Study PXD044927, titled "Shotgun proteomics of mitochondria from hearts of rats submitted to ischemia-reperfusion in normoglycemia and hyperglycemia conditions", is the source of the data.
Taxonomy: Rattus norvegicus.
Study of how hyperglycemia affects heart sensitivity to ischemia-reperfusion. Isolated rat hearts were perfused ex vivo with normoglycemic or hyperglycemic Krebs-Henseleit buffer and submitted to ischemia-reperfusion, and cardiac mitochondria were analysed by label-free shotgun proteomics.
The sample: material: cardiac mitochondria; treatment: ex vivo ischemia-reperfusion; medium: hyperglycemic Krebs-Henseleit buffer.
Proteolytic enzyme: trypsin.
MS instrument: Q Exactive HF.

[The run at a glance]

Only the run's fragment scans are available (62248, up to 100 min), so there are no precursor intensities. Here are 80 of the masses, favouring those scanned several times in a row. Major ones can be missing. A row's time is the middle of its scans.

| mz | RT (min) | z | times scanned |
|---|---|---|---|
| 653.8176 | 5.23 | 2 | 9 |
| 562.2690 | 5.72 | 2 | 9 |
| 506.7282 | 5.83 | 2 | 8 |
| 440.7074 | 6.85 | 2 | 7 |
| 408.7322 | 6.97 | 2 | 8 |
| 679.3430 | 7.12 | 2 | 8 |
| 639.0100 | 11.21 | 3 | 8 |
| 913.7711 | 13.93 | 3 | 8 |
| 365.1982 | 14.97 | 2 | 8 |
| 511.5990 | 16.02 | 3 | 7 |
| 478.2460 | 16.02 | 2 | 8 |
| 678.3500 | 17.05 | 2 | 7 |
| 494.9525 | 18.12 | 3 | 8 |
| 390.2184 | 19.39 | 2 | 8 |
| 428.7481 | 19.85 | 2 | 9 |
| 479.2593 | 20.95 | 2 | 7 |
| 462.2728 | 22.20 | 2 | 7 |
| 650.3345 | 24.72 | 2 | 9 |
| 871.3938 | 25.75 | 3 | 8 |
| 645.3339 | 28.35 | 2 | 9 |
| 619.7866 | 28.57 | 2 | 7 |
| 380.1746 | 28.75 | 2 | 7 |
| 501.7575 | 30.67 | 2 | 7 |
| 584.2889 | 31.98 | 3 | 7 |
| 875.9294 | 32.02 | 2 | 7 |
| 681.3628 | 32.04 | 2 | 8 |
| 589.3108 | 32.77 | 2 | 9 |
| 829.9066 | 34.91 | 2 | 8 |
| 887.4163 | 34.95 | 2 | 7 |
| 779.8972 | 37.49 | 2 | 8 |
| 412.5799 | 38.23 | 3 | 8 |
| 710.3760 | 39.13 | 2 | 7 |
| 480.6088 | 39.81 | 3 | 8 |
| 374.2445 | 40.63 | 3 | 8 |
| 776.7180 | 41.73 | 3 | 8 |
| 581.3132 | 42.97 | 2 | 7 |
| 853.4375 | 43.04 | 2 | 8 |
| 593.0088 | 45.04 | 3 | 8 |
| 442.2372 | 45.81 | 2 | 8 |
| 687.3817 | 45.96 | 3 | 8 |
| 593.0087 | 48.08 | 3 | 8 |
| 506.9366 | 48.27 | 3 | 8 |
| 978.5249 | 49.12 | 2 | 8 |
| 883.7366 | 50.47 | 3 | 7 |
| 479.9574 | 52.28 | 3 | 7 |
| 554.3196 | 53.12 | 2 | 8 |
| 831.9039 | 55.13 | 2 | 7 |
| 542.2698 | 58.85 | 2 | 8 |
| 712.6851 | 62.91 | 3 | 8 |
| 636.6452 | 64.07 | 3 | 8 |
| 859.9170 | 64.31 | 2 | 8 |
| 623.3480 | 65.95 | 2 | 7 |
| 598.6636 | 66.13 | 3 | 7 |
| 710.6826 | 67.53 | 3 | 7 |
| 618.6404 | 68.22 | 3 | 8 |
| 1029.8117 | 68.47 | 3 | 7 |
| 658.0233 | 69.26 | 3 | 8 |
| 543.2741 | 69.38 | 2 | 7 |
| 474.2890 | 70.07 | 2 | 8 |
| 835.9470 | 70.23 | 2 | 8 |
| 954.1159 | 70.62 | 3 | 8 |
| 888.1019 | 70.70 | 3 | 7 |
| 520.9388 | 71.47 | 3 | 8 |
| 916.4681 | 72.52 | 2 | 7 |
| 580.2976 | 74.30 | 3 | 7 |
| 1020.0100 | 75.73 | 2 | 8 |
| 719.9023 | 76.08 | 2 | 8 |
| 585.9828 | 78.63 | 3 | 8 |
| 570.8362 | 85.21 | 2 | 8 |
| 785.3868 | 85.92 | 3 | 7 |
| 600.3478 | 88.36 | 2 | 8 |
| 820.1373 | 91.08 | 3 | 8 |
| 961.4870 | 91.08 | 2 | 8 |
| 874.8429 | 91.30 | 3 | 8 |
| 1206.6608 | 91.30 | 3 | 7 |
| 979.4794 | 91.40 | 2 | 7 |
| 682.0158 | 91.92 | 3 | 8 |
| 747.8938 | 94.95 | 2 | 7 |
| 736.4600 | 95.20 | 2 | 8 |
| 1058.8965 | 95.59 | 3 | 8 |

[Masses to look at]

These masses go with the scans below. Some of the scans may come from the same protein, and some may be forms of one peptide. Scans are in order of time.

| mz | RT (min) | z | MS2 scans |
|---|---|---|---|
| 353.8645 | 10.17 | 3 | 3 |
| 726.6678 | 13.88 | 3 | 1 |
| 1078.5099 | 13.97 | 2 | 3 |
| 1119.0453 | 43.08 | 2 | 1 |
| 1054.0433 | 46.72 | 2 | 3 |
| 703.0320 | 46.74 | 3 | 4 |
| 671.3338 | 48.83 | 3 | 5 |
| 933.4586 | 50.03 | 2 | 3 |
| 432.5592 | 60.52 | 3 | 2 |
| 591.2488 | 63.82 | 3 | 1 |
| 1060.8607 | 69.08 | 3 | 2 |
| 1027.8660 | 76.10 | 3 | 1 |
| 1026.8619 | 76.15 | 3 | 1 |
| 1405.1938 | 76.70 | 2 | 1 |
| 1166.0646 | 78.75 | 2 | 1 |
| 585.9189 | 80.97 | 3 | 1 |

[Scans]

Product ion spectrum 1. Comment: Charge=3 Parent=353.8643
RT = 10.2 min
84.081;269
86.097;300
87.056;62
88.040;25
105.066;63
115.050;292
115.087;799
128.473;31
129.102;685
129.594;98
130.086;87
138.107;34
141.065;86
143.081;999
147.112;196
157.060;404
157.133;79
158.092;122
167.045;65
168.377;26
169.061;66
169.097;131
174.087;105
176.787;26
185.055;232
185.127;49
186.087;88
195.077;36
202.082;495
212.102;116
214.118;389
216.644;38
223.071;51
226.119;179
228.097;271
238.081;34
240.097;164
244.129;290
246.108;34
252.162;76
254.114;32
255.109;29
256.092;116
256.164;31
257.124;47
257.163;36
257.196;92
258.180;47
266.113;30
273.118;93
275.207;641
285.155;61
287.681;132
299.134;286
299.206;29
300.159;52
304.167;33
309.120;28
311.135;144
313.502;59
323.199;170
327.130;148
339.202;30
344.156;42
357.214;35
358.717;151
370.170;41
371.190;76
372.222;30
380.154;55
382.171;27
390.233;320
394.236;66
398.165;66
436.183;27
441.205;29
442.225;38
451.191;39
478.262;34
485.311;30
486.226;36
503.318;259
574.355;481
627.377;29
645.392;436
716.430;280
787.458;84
Peak assignments: 84.081: Imm-K-17 | 86.097: Imm-L/I | 87.056: Imm-N | 88.040: Imm-D | 115.087: internal AA-28 | 129.102: y1-18 | 129.594: y2-17^2 | 130.086: y1-17 | 138.107: y2^2 | 143.081: internal AA | 147.112: y1 | 157.133: internal AL-28 | 158.092: internal NA-28 | 174.087: a2 | 185.055: b2-17 | 185.127: internal AL | 186.087: internal NA | 202.082: b2 | 214.118: internal AAA | 244.129: internal DK | 252.162: y4^2 | 255.109: b3-18 | 256.092: b3-17 | 256.164: internal AAL | 257.124: internal NAA | 257.196: y2-18 | 258.180: y2-17 | 273.118: b3 | 275.207: y2 | 285.155: internal AAAA | 287.681: y5^2 | 323.199: y6^2 | 327.130: b4-17 | 344.156: b4 | 357.214: internal LDK | 358.717: y7^2 | 371.190: internal AALD | 372.222: y3-18 | 390.233: y3 | 394.236: y8^2 | 398.165: b5-17 | 478.262: y10-17^2 | 485.311: y4-18 | 486.226: b6 | 503.318: y4 | 574.355: y5 | 627.377: y6-18 | 645.392: y6 | 716.430: y7 | 787.458: y8
Match: SNAAAAALDKK, very high, 99%
Protein: Myosin-6 (Myh6, P02563) (or a close relative)

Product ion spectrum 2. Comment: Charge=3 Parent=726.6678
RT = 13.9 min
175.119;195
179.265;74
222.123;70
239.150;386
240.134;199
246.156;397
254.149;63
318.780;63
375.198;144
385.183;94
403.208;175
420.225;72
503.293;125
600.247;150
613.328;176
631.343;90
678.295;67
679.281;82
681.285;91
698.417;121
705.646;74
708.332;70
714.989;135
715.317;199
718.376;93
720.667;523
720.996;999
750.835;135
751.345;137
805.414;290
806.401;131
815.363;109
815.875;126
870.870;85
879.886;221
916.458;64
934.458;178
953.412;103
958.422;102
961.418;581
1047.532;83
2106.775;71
Peak assignments: 175.119: y1 | 239.150: b2-18 | 240.134: b2-17 | 246.156: y2 | 375.198: y3 | 403.208: y7^2 | 420.225: b3 | 503.293: y4 | 631.343: y5 | 678.295: b11-18^2 | 718.376: y6 | 720.667: prec-18^3 | 720.996: prec-17^3 | 750.835: y13^2 | 805.414: y7 | 815.363: y14^2 | 870.870: y15-18^2 | 879.886: y15^2 | 916.458: y8-18 | 934.458: y8 | 958.422: b16-17^2 | 961.418: y16^2 | 1047.532: y9
Match: QKYEESQSELESSQKEAR + a sodium ion in place of a proton (+21.982 Da) (site open), high, 90%
Protein: Myosin-6 (Myh6, P02563) (or a close relative)

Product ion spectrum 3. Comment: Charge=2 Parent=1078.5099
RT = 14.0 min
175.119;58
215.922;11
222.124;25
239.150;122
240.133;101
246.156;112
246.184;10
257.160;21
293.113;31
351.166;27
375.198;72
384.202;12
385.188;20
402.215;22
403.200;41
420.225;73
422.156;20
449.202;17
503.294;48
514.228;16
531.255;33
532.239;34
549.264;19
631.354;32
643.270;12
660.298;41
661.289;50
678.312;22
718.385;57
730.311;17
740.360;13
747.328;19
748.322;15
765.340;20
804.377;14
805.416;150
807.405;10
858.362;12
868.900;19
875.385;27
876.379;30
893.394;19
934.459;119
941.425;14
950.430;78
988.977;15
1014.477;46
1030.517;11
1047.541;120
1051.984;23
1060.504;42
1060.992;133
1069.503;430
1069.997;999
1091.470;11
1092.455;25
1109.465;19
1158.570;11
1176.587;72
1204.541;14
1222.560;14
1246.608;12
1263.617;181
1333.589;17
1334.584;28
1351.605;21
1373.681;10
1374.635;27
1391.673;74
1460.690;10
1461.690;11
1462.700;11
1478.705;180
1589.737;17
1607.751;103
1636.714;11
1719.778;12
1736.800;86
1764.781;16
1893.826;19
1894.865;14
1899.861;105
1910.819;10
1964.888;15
Compared with scan 2, this peptide measures about 21.98 Da lighter. Shared peaks include that scan's y2, y3, y4, y5, y6, y7, y8 and y9. Shifted by that mass, divided by the ion's charge: that scan's y14^2 to 804.377, y15^2 to 868.900, y16^2 to 950.430.
Peak assignments: 175.119: y1 | 239.150: b2-18 | 240.133: b2-17 | 246.156: y2 | 257.160: b2 | 293.113: internal YE | 375.198: y3 | 402.215: b3-18 | 403.200: b3-17 | 420.225: b3 | 422.156: internal YEE | 503.294: y4 | 531.255: b4-18 | 532.239: b4-17 | 549.264: b4 | 631.354: y5 | 660.298: b5-18 | 661.289: b5-17 | 678.312: b5 | 718.385: y6 | 747.328: b6-18 | 748.322: b6-17 | 765.340: b6 | 804.377: y14^2 | 805.416: y7 | 868.900: y15^2 | 875.385: b7-18 | 876.379: b7-17 | 893.394: b7 | 934.459: y8 | 941.425: y16-18^2 | 950.430: y16^2 | 1014.477: y17^2 | 1030.517: y9-17 | 1047.541: y9 | 1069.503: prec-18^2 | 1069.997: prec-17^2 | 1091.470: b9-18 | 1092.455: b9-17 | 1109.465: b9 | 1158.570: y10-18 | 1176.587: y10 | 1204.541: b10-18 | 1222.560: b10 | 1263.617: y11 | 1333.589: b11-18 | 1334.584: b11-17 | 1351.605: b11 | 1374.635: y12-17 | 1391.673: y12 | 1460.690: y13-18 | 1461.690: y13-17 | 1462.700: y13-17+i | 1478.705: y13 | 1589.737: y14-18 | 1607.751: y14 | 1636.714: b14-17 | 1719.778: y15-17 | 1736.800: y15 | 1764.781: b15-17 | 1893.826: b16-17 | 1899.861: y16 | 1964.888: b17-17
Match: QKYEESQSELESSQKEAR, very high, 99%
Protein: Myosin-6 (Myh6, P02563) (or a close relative)

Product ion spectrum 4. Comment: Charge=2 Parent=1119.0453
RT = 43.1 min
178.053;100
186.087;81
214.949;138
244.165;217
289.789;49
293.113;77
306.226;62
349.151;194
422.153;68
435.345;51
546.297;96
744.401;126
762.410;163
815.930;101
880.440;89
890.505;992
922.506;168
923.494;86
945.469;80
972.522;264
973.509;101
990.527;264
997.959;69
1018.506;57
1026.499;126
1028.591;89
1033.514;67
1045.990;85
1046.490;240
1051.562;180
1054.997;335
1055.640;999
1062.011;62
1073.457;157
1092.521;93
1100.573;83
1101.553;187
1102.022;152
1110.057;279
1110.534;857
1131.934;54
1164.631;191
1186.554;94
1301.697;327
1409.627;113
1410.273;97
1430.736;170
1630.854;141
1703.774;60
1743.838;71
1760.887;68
Peak assignments: 186.087: b2 | 349.151: b3 | 422.153: internal YEE | 546.297: y4 | 815.930: y13^2 | 880.440: y14^2 | 922.506: y7 | 1026.499: y16^2 | 1045.990: b17^2 | 1051.562: y8 | 1062.011: y17^2 | 1073.457: b9 | 1110.057: prec-18^2 | 1110.534: prec-17^2 | 1164.631: y9 | 1186.554: b10 | 1301.697: y10 | 1430.736: y11 | 1630.854: y13
Match: NAYEESLEHLETFKRENK, very high, 99%
Protein: Myosin-6 (Myh6, P02563) (or a close relative)

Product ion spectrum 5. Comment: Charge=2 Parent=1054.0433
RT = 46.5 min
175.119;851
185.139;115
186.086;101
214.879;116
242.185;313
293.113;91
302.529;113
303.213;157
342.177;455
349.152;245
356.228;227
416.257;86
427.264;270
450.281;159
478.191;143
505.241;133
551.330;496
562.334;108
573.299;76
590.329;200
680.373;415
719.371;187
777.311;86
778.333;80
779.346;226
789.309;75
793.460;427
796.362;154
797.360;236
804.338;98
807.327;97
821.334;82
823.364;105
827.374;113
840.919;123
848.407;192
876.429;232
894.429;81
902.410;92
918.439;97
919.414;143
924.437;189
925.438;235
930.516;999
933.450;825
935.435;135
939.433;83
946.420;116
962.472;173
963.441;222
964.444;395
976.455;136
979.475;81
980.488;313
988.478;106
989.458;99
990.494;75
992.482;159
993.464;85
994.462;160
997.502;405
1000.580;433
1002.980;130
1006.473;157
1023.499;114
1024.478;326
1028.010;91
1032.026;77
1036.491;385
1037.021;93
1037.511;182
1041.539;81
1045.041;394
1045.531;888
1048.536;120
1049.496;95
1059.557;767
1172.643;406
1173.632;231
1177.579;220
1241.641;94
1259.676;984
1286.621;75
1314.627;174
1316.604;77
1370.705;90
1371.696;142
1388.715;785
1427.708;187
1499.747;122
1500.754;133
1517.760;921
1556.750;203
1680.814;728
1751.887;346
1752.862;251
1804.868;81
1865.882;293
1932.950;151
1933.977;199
Peak assignments: 175.119: y1 | 186.086: internal NA | 242.185: b2 | 293.113: internal YE | 303.213: y2 | 349.152: internal NAY | 356.228: b3 | 427.264: b4 | 450.281: y3 | 478.191: internal NAYE | 551.330: y4 | 562.334: a5 | 573.299: b5-17 | 590.329: b5 | 680.373: y5 | 719.371: b6 | 793.460: y6 | 840.919: y13^2 | 848.407: b7 | 876.429: y14^2 | 894.429: b15-17^2 | 924.437: y15-18^2 | 930.516: y7 | 933.450: y15^2 | 935.435: b8 | 988.478: y16-18^2 | 997.502: y16^2 | 1041.539: y8-18 | 1045.041: prec-18^2 | 1045.531: prec-17^2 | 1048.536: b9 | 1059.557: y8 | 1172.643: y9 | 1177.579: b10 | 1241.641: y10-18 | 1259.676: y10 | 1314.627: b11 | 1370.705: y11-18 | 1371.696: y11-17 | 1388.715: y11 | 1427.708: b12 | 1499.747: y12-18 | 1500.754: y12-17 | 1517.760: y12 | 1556.750: b13 | 1680.814: y13 | 1804.868: b15 | 1865.882: y15 | 1932.950: b16
Match: LKNAYEESLEHLETFKR, very high, 99%
Protein: Myosin-6 (Myh6, P02563) (or a close relative)

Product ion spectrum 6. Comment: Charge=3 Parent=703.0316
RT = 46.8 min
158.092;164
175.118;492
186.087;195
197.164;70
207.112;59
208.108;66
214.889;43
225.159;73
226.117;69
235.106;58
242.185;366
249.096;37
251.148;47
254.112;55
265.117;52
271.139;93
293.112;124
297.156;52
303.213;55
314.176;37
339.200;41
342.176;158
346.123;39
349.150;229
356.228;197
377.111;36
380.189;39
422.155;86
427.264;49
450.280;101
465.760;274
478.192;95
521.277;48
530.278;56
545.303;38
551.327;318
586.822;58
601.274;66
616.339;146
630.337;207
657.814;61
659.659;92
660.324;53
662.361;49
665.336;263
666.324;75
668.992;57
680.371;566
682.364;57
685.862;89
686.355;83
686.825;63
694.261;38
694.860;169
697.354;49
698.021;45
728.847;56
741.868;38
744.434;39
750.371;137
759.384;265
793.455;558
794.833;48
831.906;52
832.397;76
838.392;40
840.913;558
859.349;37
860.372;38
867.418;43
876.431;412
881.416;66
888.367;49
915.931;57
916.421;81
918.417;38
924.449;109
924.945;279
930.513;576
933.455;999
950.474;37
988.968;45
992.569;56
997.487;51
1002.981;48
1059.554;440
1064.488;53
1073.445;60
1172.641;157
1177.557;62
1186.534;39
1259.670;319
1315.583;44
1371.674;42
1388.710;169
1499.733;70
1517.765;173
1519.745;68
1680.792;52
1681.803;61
Same neutral mass as scan 5, in a different charge state and at about the same time. The peaks in common include scan 5's y8, y9, y10, y11, y12, y13^2, y14^2 and y15^2.
Peak assignments: 158.092: y1-17 | 175.118: y1 | 186.087: internal NA | 207.112: internal AY-28 | 225.159: b2-17 | 235.106: internal AY | 242.185: b2 | 251.148: internal HL | 265.117: internal YE-28 | 293.112: internal YE | 303.213: y2 | 339.200: b3-17 | 346.123: internal EES | 349.150: internal NAY | 356.228: b3 | 380.189: internal LEH | 422.155: internal YEE | 427.264: b4 | 450.280: y3 | 465.760: y7^2 | 478.192: internal NAYE | 521.277: y8-18^2 | 530.278: y8^2 | 551.327: y4 | 586.822: y9^2 | 630.337: y10^2 | 657.814: b11^2 | 662.361: y5-18 | 665.336: y16^3 | 680.371: y5 | 694.860: y11^2 | 697.354: prec-17^3 | 750.371: y12-18^2 | 759.384: y12^2 | 793.455: y6 | 831.906: y13-18^2 | 832.397: y13-17^2 | 840.913: y13^2 | 867.418: y14-18^2 | 876.431: y14^2 | 918.417: b8-17 | 924.449: y15-18^2 | 924.945: y15-17^2 | 930.513: y7 | 933.455: y15^2 | 1059.554: y8 | 1172.641: y9 | 1259.670: y10 | 1371.674: y11-17 | 1388.710: y11 | 1499.733: y12-18 | 1517.765: y12
Match: LKNAYEESLEHLETFKR, very high, 99%
Protein: Myosin-6 (Myh6, P02563) (or a close relative)

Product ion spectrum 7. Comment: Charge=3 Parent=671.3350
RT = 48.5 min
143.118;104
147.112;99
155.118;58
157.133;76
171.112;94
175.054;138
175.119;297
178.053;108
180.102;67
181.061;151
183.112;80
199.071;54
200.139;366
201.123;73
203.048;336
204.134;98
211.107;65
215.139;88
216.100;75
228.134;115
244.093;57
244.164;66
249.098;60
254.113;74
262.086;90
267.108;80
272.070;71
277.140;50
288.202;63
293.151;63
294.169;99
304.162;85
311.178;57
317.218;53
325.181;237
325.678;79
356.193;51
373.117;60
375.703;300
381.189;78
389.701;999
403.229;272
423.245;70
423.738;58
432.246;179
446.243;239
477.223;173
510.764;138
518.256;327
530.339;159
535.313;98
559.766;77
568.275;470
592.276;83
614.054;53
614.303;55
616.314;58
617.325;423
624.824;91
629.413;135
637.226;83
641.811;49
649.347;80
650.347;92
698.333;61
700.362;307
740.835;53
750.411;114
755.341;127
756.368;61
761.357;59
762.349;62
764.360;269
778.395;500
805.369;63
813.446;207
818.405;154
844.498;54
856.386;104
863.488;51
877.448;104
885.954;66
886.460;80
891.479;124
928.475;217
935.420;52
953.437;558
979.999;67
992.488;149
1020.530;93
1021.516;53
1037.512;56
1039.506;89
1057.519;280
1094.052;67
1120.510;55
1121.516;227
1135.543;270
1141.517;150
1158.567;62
Peak assignments: 175.119: y1 | 216.100: internal NE-28 | 244.093: internal NE | 277.140: b2-17 | 294.169: b2 | 304.162: y2 | 325.181: b5^2 | 356.193: internal LQN | 381.189: b6-17^2 | 389.701: b6^2 | 403.229: y3 | 446.243: b7^2 | 510.764: b8^2 | 518.256: y4 | 535.313: b4 | 559.766: b9-17^2 | 568.275: b9^2 | 616.314: b10-17^2 | 617.325: y5 | 624.824: b10^2 | 649.347: b5 | 698.333: b11^2 | 700.362: y6-64 | 764.360: y6 | 778.395: b6 | 813.446: y7-64 | 863.488: a7 | 877.448: y7 | 891.479: b7 | 928.475: y8-64 | 1020.530: b8 | 1057.519: y9-64 | 1121.516: y9 | 1135.543: b9
Match: HRLQNEIEDLM(ox)VDVER, very high, 99%
Protein: Myosin-6 (Myh6, P02563) (or a close relative)

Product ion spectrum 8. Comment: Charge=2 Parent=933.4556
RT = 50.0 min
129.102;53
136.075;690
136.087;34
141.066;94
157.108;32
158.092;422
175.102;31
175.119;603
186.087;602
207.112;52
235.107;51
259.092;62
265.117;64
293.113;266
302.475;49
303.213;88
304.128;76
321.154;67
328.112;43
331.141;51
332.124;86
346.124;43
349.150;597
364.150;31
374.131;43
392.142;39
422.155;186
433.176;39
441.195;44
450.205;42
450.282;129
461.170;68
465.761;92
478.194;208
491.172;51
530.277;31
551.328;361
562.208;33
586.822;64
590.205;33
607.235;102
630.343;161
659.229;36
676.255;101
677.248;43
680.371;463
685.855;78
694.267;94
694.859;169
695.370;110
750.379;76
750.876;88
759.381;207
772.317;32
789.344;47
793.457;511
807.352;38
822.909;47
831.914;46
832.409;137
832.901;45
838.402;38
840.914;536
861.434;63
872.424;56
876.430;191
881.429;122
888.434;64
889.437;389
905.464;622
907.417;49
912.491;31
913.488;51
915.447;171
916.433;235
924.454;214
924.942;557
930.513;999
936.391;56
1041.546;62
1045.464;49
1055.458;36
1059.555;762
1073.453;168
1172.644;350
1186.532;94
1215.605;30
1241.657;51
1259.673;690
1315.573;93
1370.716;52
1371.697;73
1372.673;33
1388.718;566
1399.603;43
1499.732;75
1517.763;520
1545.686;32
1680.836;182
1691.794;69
Compared with scan 5, this peptide measures about 241.18 Da lighter. Recurring here: scan 5's y8, y9, y10, y11, y12, y13, y13^2 and y14^2. Shifted by that mass: scan 5's b4 to 186.087 (b2 here), b5 to 349.150 (b3 here), b6 to 478.194 (b4 here), b7 to 607.235 (b5 here), b8 to 694.267 (b6 here).
Peak assignments: 136.075: Imm-Y | 157.108: y1-18 | 158.092: a2 | 175.119: y1 | 186.087: b2 | 207.112: internal AY-28 | 235.107: internal AY | 259.092: internal EE | 265.117: internal YE-28 | 293.113: internal YE | 303.213: y2 | 321.154: a3 | 328.112: internal EES-18 | 331.141: b3-18 | 332.124: b3-17 | 346.124: internal EES | 349.150: b3 | 364.150: internal AYE | 422.155: internal YEE | 450.282: y3 | 461.170: b4-17 | 465.761: y7^2 | 478.194: b4 | 530.277: y8^2 | 551.328: y4 | 586.822: y9^2 | 590.205: b5-17 | 607.235: b5 | 630.343: y10^2 | 676.255: b6-18 | 677.248: b6-17 | 680.371: y5 | 685.855: y11-18^2 | 694.267: b6 | 694.859: y11^2 | 750.379: y12-18^2 | 750.876: y12-17^2 | 759.381: y12^2 | 789.344: b7-18 | 793.457: y6 | 807.352: b7 | 831.914: y13-18^2 | 832.409: y13-17^2 | 840.914: y13^2 | 876.430: y14^2 | 913.488: y7-17 | 924.454: prec-18^2 | 924.942: prec-17^2 | 930.513: y7 | 936.391: b8 | 1041.546: y8-18 | 1045.464: a9 | 1059.555: y8 | 1073.453: b9 | 1172.644: y9 | 1186.532: b10 | 1241.657: y10-18 | 1259.673: y10 | 1315.573: b11 | 1370.716: y11-18 | 1371.697: y11-17 | 1388.718: y11 | 1399.603: b12-17 | 1499.732: y12-18 | 1517.763: y12 | 1545.686: b13-18 | 1680.836: y13 | 1691.794: b14
Match: NAYEESLEHLETFKR, very high, 99%
Protein: Myosin-6 (Myh6, P02563) (or a close relative)

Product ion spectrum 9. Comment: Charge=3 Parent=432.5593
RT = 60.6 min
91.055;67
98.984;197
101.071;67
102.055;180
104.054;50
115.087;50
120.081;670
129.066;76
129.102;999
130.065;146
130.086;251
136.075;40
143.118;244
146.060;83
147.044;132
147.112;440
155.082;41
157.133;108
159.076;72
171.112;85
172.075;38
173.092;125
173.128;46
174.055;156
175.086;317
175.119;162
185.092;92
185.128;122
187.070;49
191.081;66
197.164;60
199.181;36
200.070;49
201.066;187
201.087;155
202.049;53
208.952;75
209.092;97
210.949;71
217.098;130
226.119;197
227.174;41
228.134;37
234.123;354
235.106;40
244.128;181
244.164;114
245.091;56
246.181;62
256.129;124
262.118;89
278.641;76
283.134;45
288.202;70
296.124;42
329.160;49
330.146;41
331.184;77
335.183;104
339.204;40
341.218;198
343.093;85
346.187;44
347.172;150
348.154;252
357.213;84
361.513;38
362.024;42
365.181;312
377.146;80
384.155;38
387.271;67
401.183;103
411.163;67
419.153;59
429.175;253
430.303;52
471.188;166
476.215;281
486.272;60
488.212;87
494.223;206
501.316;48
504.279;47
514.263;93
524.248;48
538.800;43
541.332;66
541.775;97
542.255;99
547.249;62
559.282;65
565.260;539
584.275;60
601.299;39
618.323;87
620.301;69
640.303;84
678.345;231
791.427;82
Peak assignments: 102.055: Imm-E | 120.081: Imm-F | 129.102: y1-18 | 130.086: y1-17 | 147.112: y1 | 234.123: a2 | 245.091: b2-17 | 262.118: b2 | 283.134: y4^2 | 347.172: y2-18 | 348.154: y2-17 | 357.213: internal DKI | 365.181: y2 | 377.146: b3 | 419.153: internal AEW(diox) | 476.215: y3-18 | 488.212: b4-17 | 494.223: y3 | 504.279: internal FDKI | 547.249: y4-18 | 565.260: y4 | 601.299: b5-17 | 618.323: b5 | 678.345: y5 | 791.427: y6
Match: NFDKILAEW(diox)K, high, 90%
Protein: Myosin-6 (Myh6, P02563)

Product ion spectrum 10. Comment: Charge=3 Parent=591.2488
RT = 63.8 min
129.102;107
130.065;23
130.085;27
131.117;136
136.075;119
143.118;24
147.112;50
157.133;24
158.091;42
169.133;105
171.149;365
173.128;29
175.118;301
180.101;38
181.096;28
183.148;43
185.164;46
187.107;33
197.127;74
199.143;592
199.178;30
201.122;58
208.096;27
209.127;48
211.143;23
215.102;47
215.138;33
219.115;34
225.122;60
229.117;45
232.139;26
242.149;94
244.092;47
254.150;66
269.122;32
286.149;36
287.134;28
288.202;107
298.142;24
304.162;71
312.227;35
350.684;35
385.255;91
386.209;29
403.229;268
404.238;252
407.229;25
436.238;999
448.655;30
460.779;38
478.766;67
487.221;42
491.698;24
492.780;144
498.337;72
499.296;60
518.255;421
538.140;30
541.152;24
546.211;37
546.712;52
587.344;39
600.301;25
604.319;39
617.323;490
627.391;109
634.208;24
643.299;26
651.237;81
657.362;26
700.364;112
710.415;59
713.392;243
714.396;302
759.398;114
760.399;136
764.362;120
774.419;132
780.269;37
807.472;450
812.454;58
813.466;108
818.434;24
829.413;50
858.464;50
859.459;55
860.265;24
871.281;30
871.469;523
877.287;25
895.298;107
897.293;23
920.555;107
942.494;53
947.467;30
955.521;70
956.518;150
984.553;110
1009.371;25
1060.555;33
Compared with scan 7, the neutral mass is about 240.26 Da lighter. Recurring here: that scan's y1, y2, y3, y4, y5 and y6. Shifted by that mass: that scan's b6 to 538.140 (b4 here), b8 to 780.269 (b6 here), b9 to 895.298 (b7 here).
Peak assignments: 158.091: y1-17 | 175.118: y1 | 225.122: b2-17 | 242.149: b2 | 286.149: y2-18 | 287.134: y2-17 | 304.162: y2 | 403.229: y3 | 518.255: y4 | 538.140: b4 | 600.301: y5-17 | 617.323: y5 | 634.208: b5-17 | 700.364: y6-64 | 764.362: y6 | 780.269: b6 | 877.287: b7-18 | 895.298: b7
Match: LQNEIEDLM(ox)VDVER + an iron(III) ion in place of three protons (+52.911 Da) (site open), high, 90%
Protein: Myosin-6 (Myh6, P02563) (or a close relative)

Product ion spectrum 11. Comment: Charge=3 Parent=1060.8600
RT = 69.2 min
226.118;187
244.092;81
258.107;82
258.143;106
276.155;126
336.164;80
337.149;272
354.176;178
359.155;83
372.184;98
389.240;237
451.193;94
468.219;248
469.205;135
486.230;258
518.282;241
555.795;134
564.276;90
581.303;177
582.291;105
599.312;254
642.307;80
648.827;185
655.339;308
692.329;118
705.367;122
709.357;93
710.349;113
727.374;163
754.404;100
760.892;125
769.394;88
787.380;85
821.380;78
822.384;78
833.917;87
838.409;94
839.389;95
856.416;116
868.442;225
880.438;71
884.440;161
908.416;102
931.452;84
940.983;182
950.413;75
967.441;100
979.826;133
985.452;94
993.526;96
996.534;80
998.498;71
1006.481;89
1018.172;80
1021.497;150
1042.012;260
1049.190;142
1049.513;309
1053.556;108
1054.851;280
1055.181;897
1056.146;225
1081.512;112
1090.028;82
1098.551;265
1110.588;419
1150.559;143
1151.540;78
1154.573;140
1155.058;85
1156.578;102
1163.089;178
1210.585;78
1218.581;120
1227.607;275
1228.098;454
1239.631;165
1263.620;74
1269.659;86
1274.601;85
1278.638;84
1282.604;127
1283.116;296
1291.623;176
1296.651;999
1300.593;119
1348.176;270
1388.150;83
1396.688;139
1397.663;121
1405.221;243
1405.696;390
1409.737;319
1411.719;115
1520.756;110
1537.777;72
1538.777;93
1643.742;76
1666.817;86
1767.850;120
Peak assignments: 244.092: b2 | 258.107: internal QE | 258.143: y2-18 | 276.155: y2 | 354.176: b3-18 | 359.155: internal TEQ | 372.184: b3 | 389.240: y3 | 468.219: b4-18 | 469.205: b4-17 | 486.230: b4 | 518.282: y4 | 555.795: y10^2 | 581.303: b5-18 | 582.291: b5-17 | 599.312: b5 | 648.827: y12^2 | 655.339: y5 | 705.367: y13^2 | 709.357: b6-18 | 710.349: b6-17 | 727.374: b6 | 754.404: y6 | 760.892: y14-17^2 | 769.394: y14^2 | 822.384: b14^2 | 833.917: y15^2 | 838.409: b7-18 | 839.389: b7-17 | 856.416: b7 | 868.442: y7 | 884.440: y16^2 | 940.983: y17^2 | 967.441: b8-18 | 979.826: y26^3 | 985.452: b8 | 996.534: y8 | 998.498: y18^2 | 1042.012: y19^2 | 1053.556: y9 | 1054.851: prec-18^3 | 1055.181: prec-17^3 | 1081.512: b9-17 | 1090.028: y20-17^2 | 1098.551: b9 | 1110.588: y10 | 1154.573: y21-17^2 | 1163.089: y21^2 | 1218.581: y22-18^2 | 1227.607: y22^2 | 1239.631: y11 | 1263.620: b23^2 | 1278.638: y12-18 | 1282.604: b11-18 | 1283.116: y23-17^2 | 1291.623: y23^2 | 1296.651: y12 | 1300.593: b11 | 1348.176: y24^2 | 1388.150: b25-17^2 | 1396.688: b25^2 | 1405.221: y25^2 | 1409.737: y13 | 1520.756: y14-17 | 1537.777: y14 | 1538.777: y14+i | 1643.742: b14 | 1666.817: y15 | 1767.850: y16
Match: ENKNLQEEISDLTEQLGEGGKNVHELEK, very high, 99%
Protein: Myosin-6 (Myh6, P02563)

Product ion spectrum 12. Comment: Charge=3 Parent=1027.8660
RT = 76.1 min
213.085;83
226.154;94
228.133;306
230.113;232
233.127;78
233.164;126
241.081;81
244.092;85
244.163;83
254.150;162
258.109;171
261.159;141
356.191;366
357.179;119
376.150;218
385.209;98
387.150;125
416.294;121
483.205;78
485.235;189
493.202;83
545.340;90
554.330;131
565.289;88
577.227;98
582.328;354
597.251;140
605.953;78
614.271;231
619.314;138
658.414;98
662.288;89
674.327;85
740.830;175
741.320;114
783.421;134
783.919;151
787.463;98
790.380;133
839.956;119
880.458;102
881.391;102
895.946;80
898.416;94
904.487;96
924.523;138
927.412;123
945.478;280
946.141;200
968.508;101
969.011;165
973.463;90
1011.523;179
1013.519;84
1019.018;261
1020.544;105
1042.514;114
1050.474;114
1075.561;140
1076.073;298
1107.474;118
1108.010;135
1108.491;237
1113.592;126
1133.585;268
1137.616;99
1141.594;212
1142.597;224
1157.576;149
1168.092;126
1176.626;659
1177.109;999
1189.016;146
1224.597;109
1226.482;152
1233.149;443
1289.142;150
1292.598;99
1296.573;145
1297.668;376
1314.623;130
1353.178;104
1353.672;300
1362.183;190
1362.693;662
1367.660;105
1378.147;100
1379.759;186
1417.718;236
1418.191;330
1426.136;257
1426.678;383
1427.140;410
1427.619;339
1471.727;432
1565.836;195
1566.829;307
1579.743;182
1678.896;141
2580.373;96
Peak assignments: 228.133: b2 | 244.092: internal GEG | 356.191: b3 | 387.150: internal QEE | 416.294: y3 | 485.235: b4 | 545.340: y4 | 597.251: b5-17 | 614.271: b5 | 658.414: y5 | 783.421: y14^2 | 783.919: y14^2+i | 787.463: y6 | 839.956: y15^2 | 924.523: y7 | 968.508: y17^2 | 969.011: y17^2+i | 1019.018: y18^2 | 1042.514: b9 | 1075.561: y19^2 | 1137.616: y9 | 1168.092: y21-17^2 | 1176.626: y21^2 | 1233.149: y22^2 | 1289.142: y23-17^2 | 1297.668: y23^2 | 1353.178: y24-18^2 | 1353.672: y24-17^2 | 1362.183: y24^2 | 1362.693: y24^2+i | 1379.759: y12 | 1417.718: y25-17^2 | 1565.836: y14 | 1566.829: y14+i | 1678.896: y15
Match: NLQEEISDLTEQLGEGGKNVHELEKIR at M+3, very high, 98%
Protein: Myosin-6 (Myh6, P02563)

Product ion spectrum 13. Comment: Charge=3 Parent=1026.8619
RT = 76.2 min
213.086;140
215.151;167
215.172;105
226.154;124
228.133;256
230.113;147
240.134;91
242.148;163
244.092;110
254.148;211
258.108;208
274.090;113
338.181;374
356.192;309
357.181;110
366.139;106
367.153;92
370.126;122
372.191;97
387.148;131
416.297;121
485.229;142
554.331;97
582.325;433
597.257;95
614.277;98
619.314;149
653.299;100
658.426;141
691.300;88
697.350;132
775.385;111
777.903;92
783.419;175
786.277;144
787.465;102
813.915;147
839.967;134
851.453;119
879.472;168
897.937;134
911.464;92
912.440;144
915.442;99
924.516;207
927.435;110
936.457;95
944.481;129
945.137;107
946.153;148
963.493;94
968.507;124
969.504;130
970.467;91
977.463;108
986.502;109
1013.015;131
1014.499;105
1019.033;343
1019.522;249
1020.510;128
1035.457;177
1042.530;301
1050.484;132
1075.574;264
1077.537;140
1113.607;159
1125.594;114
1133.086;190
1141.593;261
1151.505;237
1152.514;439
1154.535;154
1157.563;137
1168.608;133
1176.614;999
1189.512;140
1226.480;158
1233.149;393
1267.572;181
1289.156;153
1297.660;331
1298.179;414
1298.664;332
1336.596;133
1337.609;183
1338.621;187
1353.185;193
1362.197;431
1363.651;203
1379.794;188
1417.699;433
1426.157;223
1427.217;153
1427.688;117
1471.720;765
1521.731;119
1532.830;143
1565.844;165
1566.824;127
Peak assignments: 228.133: b2 | 244.092: internal GEG | 338.181: b3-18 | 356.192: b3 | 387.148: internal QEE | 416.297: y3 | 485.229: b4 | 597.257: b5-17 | 614.277: b5 | 658.426: y5 | 783.419: y14^2 | 787.465: y6 | 839.967: y15^2 | 924.516: y7 | 968.507: y17^2 | 1019.033: y18^2 | 1075.574: y19^2 | 1133.086: y20^2 | 1176.614: y21^2 | 1233.149: y22^2 | 1289.156: y23-17^2 | 1297.660: y23^2 | 1353.185: y24-18^2 | 1362.197: y24^2 | 1379.794: y12 | 1417.699: y25-17^2 | 1565.844: y14
Match: NLQEEISDLTEQLGEGGKNVHELEKIR, very high, 99%
Protein: Myosin-6 (Myh6, P02563)

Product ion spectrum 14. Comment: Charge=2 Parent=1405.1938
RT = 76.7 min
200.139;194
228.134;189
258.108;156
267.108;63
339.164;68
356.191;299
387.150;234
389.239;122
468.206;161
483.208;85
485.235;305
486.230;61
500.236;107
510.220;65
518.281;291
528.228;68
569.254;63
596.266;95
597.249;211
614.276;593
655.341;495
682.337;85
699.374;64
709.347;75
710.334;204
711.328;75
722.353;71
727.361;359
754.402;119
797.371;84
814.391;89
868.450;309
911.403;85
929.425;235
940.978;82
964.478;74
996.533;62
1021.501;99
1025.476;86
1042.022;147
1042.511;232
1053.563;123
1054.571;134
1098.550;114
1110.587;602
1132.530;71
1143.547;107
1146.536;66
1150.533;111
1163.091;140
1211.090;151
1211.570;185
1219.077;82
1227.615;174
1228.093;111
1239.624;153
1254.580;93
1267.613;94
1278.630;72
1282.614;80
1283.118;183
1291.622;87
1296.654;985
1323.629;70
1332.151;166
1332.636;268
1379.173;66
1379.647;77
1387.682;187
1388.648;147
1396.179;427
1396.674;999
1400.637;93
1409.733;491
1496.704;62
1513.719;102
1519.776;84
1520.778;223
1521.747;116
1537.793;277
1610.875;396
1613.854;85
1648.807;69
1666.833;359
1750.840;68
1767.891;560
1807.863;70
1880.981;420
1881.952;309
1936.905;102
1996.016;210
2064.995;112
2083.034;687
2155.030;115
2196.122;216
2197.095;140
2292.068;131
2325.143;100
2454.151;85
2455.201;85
Relative to scan 13, this peptide measures about 269.19 Da lighter. Recurring here: scan 13's b2, b3, b4 and b5. Moved by the same mass: that scan's y5 to 389.239 (y3 here), y6 to 518.281 (y4 here), y7 to 655.341 (y5 here), y12 to 1110.587 (y10 here), y14 to 1296.654 (y12 here).
Peak assignments: 200.139: a2 | 228.134: b2 | 258.108: internal QE | 267.108: internal HE | 339.164: b3-17 | 356.191: b3 | 387.150: internal QEE | 389.239: y3 | 468.206: b4-17 | 485.235: b4 | 500.236: internal LQEE | 518.281: y4 | 596.266: b5-18 | 597.249: b5-17 | 614.276: b5 | 655.341: y5 | 709.347: b6-18 | 710.334: b6-17 | 727.361: b6 | 754.402: y6 | 797.371: b7-17 | 814.391: b7 | 868.450: y7 | 911.403: b8-18 | 929.425: b8 | 940.978: y17^2 | 996.533: y8 | 1025.476: b9-17 | 1042.022: y19^2 | 1042.511: b9 | 1053.563: y9 | 1054.571: y9+i | 1098.550: y20^2 | 1110.587: y10 | 1143.547: b10 | 1146.536: b21^2 | 1163.091: y21^2 | 1211.090: b22^2 | 1219.077: y22-17^2 | 1227.615: y22^2 | 1239.624: y11 | 1254.580: b11-18 | 1267.613: b23^2 | 1278.630: y12-18 | 1282.614: y23-18^2 | 1283.118: y23-17^2 | 1291.622: y23^2 | 1296.654: y12 | 1323.629: b24-17^2 | 1332.151: b24^2 | 1396.179: prec-18^2 | 1396.674: prec-17^2 | 1400.637: b12 | 1409.733: y13 | 1496.704: b13-17 | 1513.719: b13 | 1519.776: y14-18 | 1520.778: y14-17 | 1537.793: y14 | 1648.807: y15-18 | 1666.833: y15 | 1750.840: y16-17 | 1767.891: y16 | 1880.981: y17 | 1996.016: y18 | 2064.995: y19-18 | 2083.034: y19 | 2155.030: b20 | 2196.122: y20 | 2292.068: b21 | 2325.143: y21 | 2454.151: y22
Match: NLQEEISDLTEQLGEGGKNVHELEK, very high, 99%
Protein: Myosin-6 (Myh6, P02563)

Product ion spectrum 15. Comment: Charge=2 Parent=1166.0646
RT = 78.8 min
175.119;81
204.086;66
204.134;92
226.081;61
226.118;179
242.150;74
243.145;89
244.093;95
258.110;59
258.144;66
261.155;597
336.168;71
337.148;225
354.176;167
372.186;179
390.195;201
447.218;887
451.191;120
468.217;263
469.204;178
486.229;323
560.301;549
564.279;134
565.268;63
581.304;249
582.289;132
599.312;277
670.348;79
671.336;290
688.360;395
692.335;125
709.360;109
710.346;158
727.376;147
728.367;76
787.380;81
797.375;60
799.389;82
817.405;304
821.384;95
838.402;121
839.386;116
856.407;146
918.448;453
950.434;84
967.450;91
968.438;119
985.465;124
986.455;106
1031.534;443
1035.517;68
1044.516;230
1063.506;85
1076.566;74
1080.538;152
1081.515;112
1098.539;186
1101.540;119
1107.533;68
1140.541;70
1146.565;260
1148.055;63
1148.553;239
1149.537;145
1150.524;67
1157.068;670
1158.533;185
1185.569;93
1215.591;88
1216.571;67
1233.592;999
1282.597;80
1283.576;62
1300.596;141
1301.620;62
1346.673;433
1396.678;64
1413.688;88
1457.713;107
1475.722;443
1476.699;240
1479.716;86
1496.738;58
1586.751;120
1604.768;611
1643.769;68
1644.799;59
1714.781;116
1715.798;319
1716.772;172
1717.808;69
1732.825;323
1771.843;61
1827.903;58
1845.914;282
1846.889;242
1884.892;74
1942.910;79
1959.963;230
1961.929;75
Relative to scan 11, this peptide measures about 849.44 Da lighter. Recurring here: scan 11's b4, b5, b6, b7, b8, b9, b11 and b14. Moved by the same mass: that scan's y11 to 390.195 (y4 here), y12 to 447.218 (y5 here), y13 to 560.301 (y6 here).
Peak assignments: 204.134: y2 | 226.081: b2-18 | 242.150: internal LQ | 243.145: y3-18 | 244.093: b2 | 261.155: y3 | 354.176: b3-18 | 372.186: b3 | 390.195: y4 | 447.218: y5 | 468.217: b4-18 | 469.204: b4-17 | 486.229: b4 | 560.301: y6 | 565.268: y11-17^2 | 581.304: b5-18 | 582.289: b5-17 | 599.312: b5 | 670.348: y7-18 | 671.336: y7-17 | 688.360: y7 | 709.360: b6-18 | 710.346: b6-17 | 727.376: b6 | 799.389: y8-18 | 817.405: y8 | 838.402: b7-18 | 839.386: b7-17 | 856.407: b7 | 918.448: y9 | 967.450: b8-18 | 968.438: b8-17 | 985.465: b8 | 1031.534: y10 | 1035.517: y19-18^2 | 1044.516: y19^2 | 1080.538: b9-18 | 1081.515: b9-17 | 1098.539: b9 | 1101.540: y20^2 | 1146.565: y11 | 1157.068: prec-18^2 | 1185.569: b10 | 1215.591: y12-18 | 1216.571: y12-17 | 1233.592: y12 | 1282.597: b11-18 | 1283.576: b11-17 | 1300.596: b11 | 1346.673: y13 | 1396.678: b12-17 | 1413.688: b12 | 1457.713: y14-18 | 1475.722: y14 | 1496.738: b13-18 | 1586.751: y15-18 | 1604.768: y15 | 1643.769: b14 | 1714.781: y16-18 | 1715.798: y16-17 | 1732.825: y16 | 1771.843: b15 | 1827.903: y17-18 | 1845.914: y17 | 1884.892: b16 | 1942.910: y18-17 | 1959.963: y18
Match: ENKNLQEEISDLTEQLGEGGK, very high, 99%
Protein: Myosin-6 (Myh6, P02563)

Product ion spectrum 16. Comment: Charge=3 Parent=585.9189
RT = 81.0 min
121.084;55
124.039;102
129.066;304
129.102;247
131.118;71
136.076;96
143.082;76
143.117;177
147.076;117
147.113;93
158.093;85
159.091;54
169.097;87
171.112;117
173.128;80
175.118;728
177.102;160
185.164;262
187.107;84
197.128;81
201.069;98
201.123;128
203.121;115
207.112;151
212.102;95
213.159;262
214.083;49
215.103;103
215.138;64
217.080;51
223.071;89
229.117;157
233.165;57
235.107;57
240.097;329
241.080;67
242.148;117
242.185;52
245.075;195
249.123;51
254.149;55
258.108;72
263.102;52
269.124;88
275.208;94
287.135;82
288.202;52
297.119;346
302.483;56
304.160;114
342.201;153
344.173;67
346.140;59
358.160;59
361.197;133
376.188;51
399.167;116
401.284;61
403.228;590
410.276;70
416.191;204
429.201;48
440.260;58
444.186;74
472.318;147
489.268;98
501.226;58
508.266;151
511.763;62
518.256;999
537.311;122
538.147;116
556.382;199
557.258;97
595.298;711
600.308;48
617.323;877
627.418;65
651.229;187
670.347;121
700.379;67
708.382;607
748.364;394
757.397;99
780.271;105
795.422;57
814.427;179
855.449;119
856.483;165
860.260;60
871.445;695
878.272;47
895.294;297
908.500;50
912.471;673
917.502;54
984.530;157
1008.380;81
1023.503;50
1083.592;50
Relative to scan 10, the neutral mass is about 15.99 Da lighter. Recurring here: that scan's b4, b6, b7, y1, y2, y3, y4 and y5. Moved by the same mass: that scan's y6 to 748.364.
Peak assignments: 158.093: y1-17 | 175.118: y1 | 242.148: b2 | 287.135: y2-17 | 304.160: y2 | 346.140: internal MVD | 358.160: internal IED | 403.228: y3 | 501.226: y4-17 | 518.256: y4 | 538.147: b4 | 617.323: y5 | 651.229: b5 | 748.364: y6 | 780.271: b6 | 878.272: b7-17 | 895.294: b7 | 1008.380: b8
Match: LQNEIEDLMVDVER with an iron(III) ion in place of three protons (+52.911 Da); the site is not settled, high, 90%
Protein: Myosin-6 (Myh6, P02563) (or a close relative)

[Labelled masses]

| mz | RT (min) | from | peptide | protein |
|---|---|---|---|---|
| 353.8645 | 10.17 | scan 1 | SNAAAAALDKK | Myh6 (or a close relative) |
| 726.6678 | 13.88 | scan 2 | QKYEESQSELESSQKEAR plus a sodium ion in place of a proton (+21.982 Da), site not determined | Myh6 (or a close relative) |
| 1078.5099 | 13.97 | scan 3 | QKYEESQSELESSQKEAR | Myh6 (or a close relative) |
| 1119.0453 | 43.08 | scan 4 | NAYEESLEHLETFKRENK | Myh6 (or a close relative) |
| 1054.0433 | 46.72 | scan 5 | LKNAYEESLEHLETFKR | Myh6 (or a close relative) |
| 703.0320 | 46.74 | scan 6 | LKNAYEESLEHLETFKR | Myh6 (or a close relative) |
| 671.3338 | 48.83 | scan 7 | HRLQNEIEDLM(ox)VDVER | Myh6 (or a close relative) |
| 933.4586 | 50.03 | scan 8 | NAYEESLEHLETFKR | Myh6 (or a close relative) |
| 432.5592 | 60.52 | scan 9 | NFDKILAEW(diox)K | Myh6 |
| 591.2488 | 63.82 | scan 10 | LQNEIEDLM(ox)VDVER and an iron(III) ion in place of three protons (+52.911 Da), position not fixed by the fragments | Myh6 (or a close relative) |
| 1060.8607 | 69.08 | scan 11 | ENKNLQEEISDLTEQLGEGGKNVHELEK | Myh6 |
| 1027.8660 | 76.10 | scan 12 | NLQEEISDLTEQLGEGGKNVHELEKIR at M+3 | Myh6 |
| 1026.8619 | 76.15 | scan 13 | NLQEEISDLTEQLGEGGKNVHELEKIR | Myh6 |
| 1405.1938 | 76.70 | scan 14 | NLQEEISDLTEQLGEGGKNVHELEK | Myh6 |
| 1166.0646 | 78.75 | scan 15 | ENKNLQEEISDLTEQLGEGGK | Myh6 |
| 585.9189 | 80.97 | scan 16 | LQNEIEDLMVDVER plus an iron(III) ion in place of three protons (+52.911 Da), site not determined | Myh6 (or a close relative) |

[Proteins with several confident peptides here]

- Scans 1, 2, 3, 4, 5, 6, 7, 8, 9, 10, 11, 12, 13, 14, 15 and 16: 12 peptides of Myosin-6 (Myh6, P02563). These scans cover residues 1420-1446, 1449-1476 and 1485-1531 of its 1938 residues. 7 of the peptides could also come from a close relative.